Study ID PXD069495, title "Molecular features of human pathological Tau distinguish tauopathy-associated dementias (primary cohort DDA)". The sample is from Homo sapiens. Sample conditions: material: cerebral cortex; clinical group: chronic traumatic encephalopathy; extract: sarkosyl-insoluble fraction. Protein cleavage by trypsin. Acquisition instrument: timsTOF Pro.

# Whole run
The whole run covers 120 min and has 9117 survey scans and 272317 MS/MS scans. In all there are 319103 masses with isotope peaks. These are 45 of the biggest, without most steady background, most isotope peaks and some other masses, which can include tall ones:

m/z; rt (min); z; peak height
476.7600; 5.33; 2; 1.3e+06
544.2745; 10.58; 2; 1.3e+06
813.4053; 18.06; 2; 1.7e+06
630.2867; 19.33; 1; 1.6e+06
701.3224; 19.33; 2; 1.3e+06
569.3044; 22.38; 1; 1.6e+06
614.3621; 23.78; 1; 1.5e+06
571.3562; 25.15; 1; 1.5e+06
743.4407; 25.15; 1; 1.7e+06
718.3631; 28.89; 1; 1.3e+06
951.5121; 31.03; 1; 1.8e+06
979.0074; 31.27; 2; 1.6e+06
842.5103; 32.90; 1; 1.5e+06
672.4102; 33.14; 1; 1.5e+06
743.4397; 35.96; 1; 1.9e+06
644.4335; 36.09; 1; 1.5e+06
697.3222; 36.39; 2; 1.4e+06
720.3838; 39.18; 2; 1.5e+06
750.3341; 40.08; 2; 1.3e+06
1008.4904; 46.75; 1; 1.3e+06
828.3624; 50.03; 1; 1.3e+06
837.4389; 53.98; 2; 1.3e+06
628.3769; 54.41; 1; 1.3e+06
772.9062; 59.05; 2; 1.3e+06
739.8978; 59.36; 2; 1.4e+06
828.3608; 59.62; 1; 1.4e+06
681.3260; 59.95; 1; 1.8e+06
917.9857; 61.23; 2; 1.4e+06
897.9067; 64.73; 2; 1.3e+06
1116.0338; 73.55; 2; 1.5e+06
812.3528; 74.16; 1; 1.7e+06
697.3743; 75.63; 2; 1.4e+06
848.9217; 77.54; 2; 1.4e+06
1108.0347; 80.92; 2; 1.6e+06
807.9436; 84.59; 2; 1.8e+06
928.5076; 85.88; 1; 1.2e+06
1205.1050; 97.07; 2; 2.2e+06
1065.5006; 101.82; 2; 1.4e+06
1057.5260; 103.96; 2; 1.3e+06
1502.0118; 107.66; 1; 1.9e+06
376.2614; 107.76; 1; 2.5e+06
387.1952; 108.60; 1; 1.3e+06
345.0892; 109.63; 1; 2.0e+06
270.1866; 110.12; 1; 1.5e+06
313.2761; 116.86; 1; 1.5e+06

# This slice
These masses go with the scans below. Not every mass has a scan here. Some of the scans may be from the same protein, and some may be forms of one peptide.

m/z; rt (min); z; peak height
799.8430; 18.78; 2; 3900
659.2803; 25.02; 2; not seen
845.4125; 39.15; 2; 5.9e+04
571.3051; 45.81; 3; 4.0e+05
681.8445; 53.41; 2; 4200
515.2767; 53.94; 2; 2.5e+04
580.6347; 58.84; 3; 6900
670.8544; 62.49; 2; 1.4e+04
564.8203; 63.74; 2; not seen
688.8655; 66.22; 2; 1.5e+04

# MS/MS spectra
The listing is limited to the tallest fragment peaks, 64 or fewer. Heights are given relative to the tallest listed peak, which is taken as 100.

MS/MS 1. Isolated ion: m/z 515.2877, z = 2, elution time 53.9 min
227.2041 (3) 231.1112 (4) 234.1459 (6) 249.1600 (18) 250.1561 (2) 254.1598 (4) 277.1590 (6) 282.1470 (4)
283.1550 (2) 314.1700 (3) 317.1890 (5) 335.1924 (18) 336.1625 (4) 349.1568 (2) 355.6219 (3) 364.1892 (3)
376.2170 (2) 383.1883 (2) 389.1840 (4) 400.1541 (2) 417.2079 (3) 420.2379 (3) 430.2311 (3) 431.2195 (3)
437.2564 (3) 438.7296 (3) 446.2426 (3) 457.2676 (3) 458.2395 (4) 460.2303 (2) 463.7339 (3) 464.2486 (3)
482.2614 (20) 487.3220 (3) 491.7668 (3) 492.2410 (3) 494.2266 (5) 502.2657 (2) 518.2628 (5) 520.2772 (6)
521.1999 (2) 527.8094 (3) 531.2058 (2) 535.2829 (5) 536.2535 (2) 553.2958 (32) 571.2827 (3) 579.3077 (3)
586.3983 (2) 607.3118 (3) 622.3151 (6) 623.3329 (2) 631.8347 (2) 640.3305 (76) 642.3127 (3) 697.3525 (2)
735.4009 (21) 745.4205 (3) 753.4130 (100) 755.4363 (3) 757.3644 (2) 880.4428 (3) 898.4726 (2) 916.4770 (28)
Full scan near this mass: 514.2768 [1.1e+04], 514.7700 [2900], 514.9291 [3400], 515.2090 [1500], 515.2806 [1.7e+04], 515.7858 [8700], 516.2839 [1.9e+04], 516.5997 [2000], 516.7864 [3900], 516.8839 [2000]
Annotated peaks: 234.1459 = y2 | 335.1924 = y3 | 482.2614 = y4 | 553.2958 = y5 | 640.3305 = y6 | 753.4130 = y7 | 916.4770 = y8 | 464.2486 = y4-18 | 535.2829 = y5-18 | 622.3151 = y6-18 | 735.4009 = y7-18 | 898.4726 = y8-18 | 249.1600 = a2 | 364.1892 = internal YLS
Match: LYLSAFTSK
Probability correct: 0.99

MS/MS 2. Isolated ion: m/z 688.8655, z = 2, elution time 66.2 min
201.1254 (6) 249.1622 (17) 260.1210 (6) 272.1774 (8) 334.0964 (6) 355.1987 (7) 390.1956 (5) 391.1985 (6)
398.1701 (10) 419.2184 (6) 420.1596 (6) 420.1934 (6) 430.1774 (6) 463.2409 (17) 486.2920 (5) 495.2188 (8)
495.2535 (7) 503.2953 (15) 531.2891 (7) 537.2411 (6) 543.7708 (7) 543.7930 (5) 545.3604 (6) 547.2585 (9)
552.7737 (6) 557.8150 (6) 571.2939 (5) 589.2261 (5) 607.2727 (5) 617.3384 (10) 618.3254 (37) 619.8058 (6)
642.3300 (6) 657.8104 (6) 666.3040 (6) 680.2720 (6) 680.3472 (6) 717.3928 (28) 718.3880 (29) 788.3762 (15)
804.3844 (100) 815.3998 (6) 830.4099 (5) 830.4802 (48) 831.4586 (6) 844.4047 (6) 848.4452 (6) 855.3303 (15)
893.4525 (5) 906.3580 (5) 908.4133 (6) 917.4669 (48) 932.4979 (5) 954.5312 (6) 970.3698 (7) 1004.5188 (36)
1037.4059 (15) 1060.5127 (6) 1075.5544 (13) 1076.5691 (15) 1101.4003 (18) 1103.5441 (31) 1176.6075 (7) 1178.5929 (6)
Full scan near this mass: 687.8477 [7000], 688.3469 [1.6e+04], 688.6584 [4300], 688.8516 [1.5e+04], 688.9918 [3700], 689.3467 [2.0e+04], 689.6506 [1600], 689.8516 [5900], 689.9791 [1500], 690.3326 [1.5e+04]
Annotated peaks: 503.2953 = y4 | 618.3254 = y5 | 717.3928 = y6 | 830.4802 = y7 | 1004.5188 = y8 | 1075.5544 = y9 | 1176.6075 = y10 | 201.1254 = b2 | 547.2585 = b5 | 355.1987 = b4-18 | 642.3300 = b6-18 | 680.3472 = precursor-17^2+
Match: SLTAC[Propionamide]LVDQSLR
Probability correct: 0.99

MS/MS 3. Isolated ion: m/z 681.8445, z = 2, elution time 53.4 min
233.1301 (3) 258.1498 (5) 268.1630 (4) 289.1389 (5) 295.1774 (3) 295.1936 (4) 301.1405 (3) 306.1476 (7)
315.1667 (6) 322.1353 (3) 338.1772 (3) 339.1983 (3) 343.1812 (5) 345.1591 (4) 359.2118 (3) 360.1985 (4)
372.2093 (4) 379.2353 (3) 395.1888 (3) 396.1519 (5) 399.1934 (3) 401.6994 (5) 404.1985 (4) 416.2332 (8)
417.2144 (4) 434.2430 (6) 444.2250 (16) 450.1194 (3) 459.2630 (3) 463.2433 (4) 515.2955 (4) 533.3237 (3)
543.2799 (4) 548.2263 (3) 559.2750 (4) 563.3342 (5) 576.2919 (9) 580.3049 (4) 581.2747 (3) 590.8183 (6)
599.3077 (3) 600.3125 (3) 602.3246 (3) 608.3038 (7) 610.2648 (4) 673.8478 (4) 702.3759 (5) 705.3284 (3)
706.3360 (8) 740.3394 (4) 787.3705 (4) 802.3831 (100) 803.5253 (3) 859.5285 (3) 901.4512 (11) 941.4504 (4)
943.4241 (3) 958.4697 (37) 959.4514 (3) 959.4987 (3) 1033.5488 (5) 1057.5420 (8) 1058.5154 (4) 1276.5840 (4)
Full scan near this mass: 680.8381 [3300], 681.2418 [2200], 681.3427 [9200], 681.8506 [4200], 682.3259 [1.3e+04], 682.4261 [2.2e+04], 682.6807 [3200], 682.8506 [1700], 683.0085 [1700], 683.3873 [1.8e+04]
Annotated peaks: 338.1772 = y2 | 576.2919 = y4 | 705.3284 = y5 | 802.3831 = y6 | 401.6994 = y6^2+ | 901.4512 = y7 | 958.4697 = y8 | 1057.5420 = y9 | 608.3038 = y11^2+ | 306.1476 = b3 | 941.4504 = y8-17 | 599.3077 = y11-18^2+ | 444.2250 = b5-18 | 315.1667 = internal GTVG
Match: FGTVGVPEHTYR
Probability correct: 0.99

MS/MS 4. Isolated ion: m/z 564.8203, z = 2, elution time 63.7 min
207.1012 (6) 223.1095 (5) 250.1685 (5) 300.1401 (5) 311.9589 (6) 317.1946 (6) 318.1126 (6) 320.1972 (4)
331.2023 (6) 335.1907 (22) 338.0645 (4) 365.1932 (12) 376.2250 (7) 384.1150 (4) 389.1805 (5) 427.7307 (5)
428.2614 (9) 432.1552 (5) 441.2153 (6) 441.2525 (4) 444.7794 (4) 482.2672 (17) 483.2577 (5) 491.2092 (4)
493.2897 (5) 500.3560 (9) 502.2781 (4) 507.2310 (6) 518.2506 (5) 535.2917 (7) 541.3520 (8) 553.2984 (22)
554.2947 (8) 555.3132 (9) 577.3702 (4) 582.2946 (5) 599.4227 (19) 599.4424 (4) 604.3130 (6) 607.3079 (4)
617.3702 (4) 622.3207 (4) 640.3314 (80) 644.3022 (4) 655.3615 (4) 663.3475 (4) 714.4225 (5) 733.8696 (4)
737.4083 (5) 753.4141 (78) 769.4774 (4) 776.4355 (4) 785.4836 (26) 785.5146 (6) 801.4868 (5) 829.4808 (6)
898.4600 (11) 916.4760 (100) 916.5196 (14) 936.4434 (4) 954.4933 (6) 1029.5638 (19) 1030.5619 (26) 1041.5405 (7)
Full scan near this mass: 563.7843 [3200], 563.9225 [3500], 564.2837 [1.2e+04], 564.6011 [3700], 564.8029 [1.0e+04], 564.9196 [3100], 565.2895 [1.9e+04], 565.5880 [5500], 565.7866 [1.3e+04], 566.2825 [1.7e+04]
Relative to scan 1, the neutral mass is about 99.07 Da heavier. The peaks in common include that scan's y3, y4, y5, y6, y7 and y8.
Annotated peaks: 335.1907 = y3 | 482.2672 = y4 | 553.2984 = y5 | 640.3314 = y6 | 753.4141 = y7 | 916.4760 = y8 | 1029.5638 = y9 | 376.2250 = b3 | 535.2917 = y5-18 | 622.3207 = y6-18 | 898.4600 = y8-18 | 776.4355 = b7-18
Match: VLYLSAFTSK
Probability correct: 0.99

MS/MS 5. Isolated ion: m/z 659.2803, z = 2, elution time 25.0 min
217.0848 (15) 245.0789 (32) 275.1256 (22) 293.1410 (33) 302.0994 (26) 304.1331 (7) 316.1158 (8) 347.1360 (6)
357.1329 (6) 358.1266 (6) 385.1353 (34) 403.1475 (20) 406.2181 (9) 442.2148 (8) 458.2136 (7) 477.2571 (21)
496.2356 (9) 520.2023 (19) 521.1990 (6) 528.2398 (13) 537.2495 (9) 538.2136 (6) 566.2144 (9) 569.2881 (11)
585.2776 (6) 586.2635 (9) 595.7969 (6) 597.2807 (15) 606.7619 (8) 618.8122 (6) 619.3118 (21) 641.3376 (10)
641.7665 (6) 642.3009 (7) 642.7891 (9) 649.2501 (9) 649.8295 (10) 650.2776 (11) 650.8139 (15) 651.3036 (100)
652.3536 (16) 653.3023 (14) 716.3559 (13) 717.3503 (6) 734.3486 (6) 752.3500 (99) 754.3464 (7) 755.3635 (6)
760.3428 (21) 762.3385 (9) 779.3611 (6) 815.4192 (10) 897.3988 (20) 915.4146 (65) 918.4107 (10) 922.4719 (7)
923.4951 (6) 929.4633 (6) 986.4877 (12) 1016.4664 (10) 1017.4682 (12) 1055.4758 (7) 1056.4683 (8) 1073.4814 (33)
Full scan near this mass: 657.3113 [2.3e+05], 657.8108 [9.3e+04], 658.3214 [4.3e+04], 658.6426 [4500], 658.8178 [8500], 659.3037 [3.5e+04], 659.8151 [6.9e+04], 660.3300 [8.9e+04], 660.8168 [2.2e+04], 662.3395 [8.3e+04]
Annotated peaks: 293.1410 = y2 | 406.2181 = y3 | 477.2571 = y4 | 651.3036 = y5 | 752.3500 = y6 | 915.4146 = y7 | 458.2136 = y7^2+ | 1016.4664 = y8 | 1073.4814 = y9 | 537.2495 = y9^2+ | 245.0789 = b2 | 302.0994 = b3 | 403.1475 = b4 | 566.2144 = b5 | 275.1256 = y2-18 | 734.3486 = y6-18 | 897.3988 = y7-18 | 1055.4758 = y9-18 | 528.2398 = y9-18^2+ | 385.1353 = b4-18 | 649.2501 = b6-18 | 217.0848 = a2 | 538.2136 = a5 | 650.2776 = precursor-18^2+ | 496.2356 = internal C[Propionamide]ALH | 1017.4682 = y8 isotope
Match: DEGTYTC[Propionamide]ALHH
Probability correct: 0.99

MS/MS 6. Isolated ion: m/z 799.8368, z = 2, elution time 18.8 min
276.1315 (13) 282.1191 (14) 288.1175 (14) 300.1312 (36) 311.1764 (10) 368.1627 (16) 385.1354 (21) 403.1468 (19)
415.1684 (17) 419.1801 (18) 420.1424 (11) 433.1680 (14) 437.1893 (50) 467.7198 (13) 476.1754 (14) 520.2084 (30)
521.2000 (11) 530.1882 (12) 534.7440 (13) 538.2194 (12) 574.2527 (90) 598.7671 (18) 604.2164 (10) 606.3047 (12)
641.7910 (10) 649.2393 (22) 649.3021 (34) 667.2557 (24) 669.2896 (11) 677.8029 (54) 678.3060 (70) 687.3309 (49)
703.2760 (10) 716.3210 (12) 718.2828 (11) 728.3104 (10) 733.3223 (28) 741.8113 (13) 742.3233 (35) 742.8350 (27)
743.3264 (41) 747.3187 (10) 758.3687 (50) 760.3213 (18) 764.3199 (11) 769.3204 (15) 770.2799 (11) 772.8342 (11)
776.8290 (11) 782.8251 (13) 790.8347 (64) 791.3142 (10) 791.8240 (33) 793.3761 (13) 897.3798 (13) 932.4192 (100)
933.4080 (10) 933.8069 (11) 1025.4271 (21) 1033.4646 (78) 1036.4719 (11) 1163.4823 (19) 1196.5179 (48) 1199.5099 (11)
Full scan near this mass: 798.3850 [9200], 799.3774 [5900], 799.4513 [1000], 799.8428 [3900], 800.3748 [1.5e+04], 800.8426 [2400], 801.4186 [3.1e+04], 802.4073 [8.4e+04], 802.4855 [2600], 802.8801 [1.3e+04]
Relative to scan 5, the neutral mass is about 281.11 Da heavier. Recurring here: that scan's b4. Moved by the same mass: scan 5's y2 to 574.2527 (y5 here), y3 to 687.3309 (y6 here), y4 to 758.3687 (y7 here), y5 to 932.4192 (y8 here), y6 to 1033.4646 (y9 here).
Annotated peaks: 300.1312 = y3 | 437.1893 = y4 | 574.2527 = y5 | 687.3309 = y6 | 758.3687 = y7 | 932.4192 = y8 | 1033.4646 = y9 | 1196.5179 = y10 | 598.7671 = y10^2+ | 677.8029 = y12^2+ | 742.3233 = y13^2+ | 403.1468 = b4 | 667.2557 = b6 | 1025.4271 = b9 | 282.1191 = y3-18 | 419.1801 = y4-18 | 733.3223 = y13-18^2+ | 385.1354 = b4-18 | 649.2393 = b6-18 | 790.8347 = precursor-18^2+ | 791.3142 = precursor-17^2+ | 288.1175 = internal EGT | 678.3060 = y12^2+ isotope
Match: DEGTYTC[Propionamide]ALHHSGH
Probability correct: 0.99

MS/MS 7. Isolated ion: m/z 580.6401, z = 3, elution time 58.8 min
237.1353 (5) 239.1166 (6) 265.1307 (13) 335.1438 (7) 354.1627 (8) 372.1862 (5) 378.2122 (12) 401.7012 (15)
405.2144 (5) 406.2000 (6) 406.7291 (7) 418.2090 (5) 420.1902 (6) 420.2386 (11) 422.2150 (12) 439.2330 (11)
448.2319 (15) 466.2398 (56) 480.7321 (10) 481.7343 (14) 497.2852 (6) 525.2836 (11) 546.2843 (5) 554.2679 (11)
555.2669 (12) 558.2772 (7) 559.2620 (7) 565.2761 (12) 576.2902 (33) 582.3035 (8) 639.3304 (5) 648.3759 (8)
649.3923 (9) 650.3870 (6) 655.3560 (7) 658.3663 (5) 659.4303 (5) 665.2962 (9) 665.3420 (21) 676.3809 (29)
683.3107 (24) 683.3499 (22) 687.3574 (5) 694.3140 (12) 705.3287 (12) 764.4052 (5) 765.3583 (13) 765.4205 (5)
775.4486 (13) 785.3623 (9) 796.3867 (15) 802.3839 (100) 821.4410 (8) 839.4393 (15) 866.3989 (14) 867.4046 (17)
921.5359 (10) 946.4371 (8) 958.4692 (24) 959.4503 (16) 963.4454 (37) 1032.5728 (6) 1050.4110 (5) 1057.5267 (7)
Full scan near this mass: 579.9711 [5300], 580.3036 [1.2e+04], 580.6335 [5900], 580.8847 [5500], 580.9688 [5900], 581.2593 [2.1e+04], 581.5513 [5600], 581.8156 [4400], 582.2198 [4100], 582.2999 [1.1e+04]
Against scan 3, this peptide measures about 377.22 Da heavier. Shared peaks include scan 3's y4, y5, y6, y6^2+, y8 and y9.
Annotated peaks: 439.2330 = y3 | 576.2902 = y4 | 705.3287 = y5 | 802.3839 = y6 | 401.7012 = y6^2+ | 958.4692 = y8 | 1057.5267 = y9 | 265.1307 = b2 | 378.2122 = b3 | 525.2836 = b4 | 582.3035 = b5 | 683.3499 = b6 | 839.4393 = b8 | 558.2772 = y4-18 | 559.2620 = y4-17 | 785.3623 = y6-17 | 665.3420 = b6-18 | 764.4052 = b7-18 | 821.4410 = b8-18 | 237.1353 = a2 | 497.2852 = a4 | 655.3560 = a6 | 405.2144 = internal FGTV
Match: [Formyl]-HVLFGTVGVPEHTYR
Probability correct: 0.75
Alternatives: something unlisted, probability 0.25

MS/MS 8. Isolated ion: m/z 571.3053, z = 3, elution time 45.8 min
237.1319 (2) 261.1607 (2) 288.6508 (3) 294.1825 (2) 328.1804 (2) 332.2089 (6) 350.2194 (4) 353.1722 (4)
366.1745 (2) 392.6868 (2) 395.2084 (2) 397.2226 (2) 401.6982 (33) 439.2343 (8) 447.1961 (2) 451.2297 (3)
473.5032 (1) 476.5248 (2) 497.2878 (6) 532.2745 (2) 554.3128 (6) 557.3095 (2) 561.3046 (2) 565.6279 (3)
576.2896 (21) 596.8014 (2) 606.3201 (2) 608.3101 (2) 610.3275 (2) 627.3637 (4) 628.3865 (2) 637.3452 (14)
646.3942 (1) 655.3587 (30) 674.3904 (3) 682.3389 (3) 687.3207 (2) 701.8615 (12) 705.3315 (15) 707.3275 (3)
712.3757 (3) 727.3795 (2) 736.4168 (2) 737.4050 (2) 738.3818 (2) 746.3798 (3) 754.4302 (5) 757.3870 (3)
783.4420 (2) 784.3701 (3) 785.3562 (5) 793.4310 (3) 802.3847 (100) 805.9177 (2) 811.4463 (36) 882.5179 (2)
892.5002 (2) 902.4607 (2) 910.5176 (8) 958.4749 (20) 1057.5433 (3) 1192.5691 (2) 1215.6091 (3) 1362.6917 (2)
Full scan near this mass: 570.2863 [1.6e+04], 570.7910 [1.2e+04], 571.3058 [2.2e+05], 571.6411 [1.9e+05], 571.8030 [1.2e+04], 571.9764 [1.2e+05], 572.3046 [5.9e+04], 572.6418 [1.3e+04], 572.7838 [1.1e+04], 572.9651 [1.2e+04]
Against scan 3, this peptide measures about 349.22 Da heavier. Recurring here: scan 3's y4, y5, y6, y6^2+, y8, y9 and y11^2+. Shifted by that mass: that scan's b3 to 655.3587 (b6 here).
Annotated peaks: 439.2343 = y3 | 576.2896 = y4 | 288.6508 = y4^2+ | 705.3315 = y5 | 353.1722 = y5^2+ | 802.3847 = y6 | 401.6982 = y6^2+ | 451.2297 = y7^2+ | 958.4749 = y8 | 1057.5433 = y9 | 1215.6091 = y11 | 608.3101 = y11^2+ | 1362.6917 = y12 | 738.3818 = y13^2+ | 237.1319 = b2 | 350.2194 = b3 | 497.2878 = b4 | 554.3128 = b5 | 655.3587 = b6 | 328.1804 = b6^2+ | 754.4302 = b7 | 811.4463 = b8 | 910.5176 = b9 | 637.3452 = b12^2+ | 687.3207 = y5-18 | 784.3701 = y6-18 | 785.3562 = y6-17 | 392.6868 = y6-18^2+ | 332.2089 = b3-18 | 736.4168 = b7-18 | 793.4310 = b8-18 | 397.2226 = b8-18^2+ | 892.5002 = b9-18 | 627.3637 = a6 | 882.5179 = a9 | 565.6279 = precursor-17^3+ | 261.1607 = internal LF
Match: HVLFGTVGVPEHTYR
Probability correct: 0.99

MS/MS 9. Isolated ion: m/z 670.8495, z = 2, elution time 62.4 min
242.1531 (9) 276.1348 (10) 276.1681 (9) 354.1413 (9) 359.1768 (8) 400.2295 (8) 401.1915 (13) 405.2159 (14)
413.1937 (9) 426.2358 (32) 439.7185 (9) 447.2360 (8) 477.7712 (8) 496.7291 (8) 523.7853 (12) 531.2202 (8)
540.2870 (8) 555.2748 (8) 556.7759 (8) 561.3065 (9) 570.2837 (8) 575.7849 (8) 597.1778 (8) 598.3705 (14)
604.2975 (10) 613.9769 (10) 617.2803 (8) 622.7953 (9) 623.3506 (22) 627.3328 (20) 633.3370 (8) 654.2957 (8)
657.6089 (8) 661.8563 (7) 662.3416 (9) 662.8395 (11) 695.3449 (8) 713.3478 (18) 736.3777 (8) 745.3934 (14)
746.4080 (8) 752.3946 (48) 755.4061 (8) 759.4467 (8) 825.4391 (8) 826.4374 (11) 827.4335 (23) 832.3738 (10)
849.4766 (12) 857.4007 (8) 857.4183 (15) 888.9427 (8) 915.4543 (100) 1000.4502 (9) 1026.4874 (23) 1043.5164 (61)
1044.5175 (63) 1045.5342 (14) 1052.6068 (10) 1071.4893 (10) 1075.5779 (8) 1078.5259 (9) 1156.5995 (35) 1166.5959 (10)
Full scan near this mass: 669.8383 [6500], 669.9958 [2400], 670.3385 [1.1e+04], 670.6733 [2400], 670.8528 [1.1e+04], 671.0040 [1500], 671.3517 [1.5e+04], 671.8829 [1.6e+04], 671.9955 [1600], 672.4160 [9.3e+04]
Annotated peaks: 276.1681 = y2 | 623.3506 = y5 | 752.3946 = y6 | 915.4543 = y7 | 1043.5164 = y8 | 1156.5995 = y9 | 627.3328 = y10^2+ | 426.2358 = b4 | 1026.4874 = y8-17 | 570.2837 = y9-17^2+ | 662.3416 = precursor-17^2+ | 405.2159 = internal IQY | 662.8395 = precursor-17^2+ isotope | 1044.5175 = y8 isotope
Match: SPIQYEFSLTR
Probability correct: 0.99

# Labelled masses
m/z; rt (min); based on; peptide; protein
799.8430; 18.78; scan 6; DEGTYTC[Propionamide]ALHHSGH; THY1
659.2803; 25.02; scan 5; DEGTYTC[Propionamide]ALHH; THY1
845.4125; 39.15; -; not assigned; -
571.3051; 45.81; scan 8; HVLFGTVGVPEHTYR; THY1
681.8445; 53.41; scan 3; FGTVGVPEHTYR; THY1
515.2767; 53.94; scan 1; LYLSAFTSK; THY1
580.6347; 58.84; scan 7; [Formyl]-HVLFGTVGVPEHTYR (uncertain); THY1, if the peptide is right
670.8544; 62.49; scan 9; SPIQYEFSLTR; THY1
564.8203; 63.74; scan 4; VLYLSAFTSK; THY1
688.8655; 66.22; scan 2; SLTAC[Propionamide]LVDQSLR; THY1

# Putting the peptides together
- Scans 1, 2, 3, 4, 5, 6, 8 and 9: 8 peptides of Thy-1 membrane glycoprotein (THY1, P04216). These scans cover residues 24-35, 46-56, 61-75 and 88-111 of its 161 residues. Scan 7 may belong here too.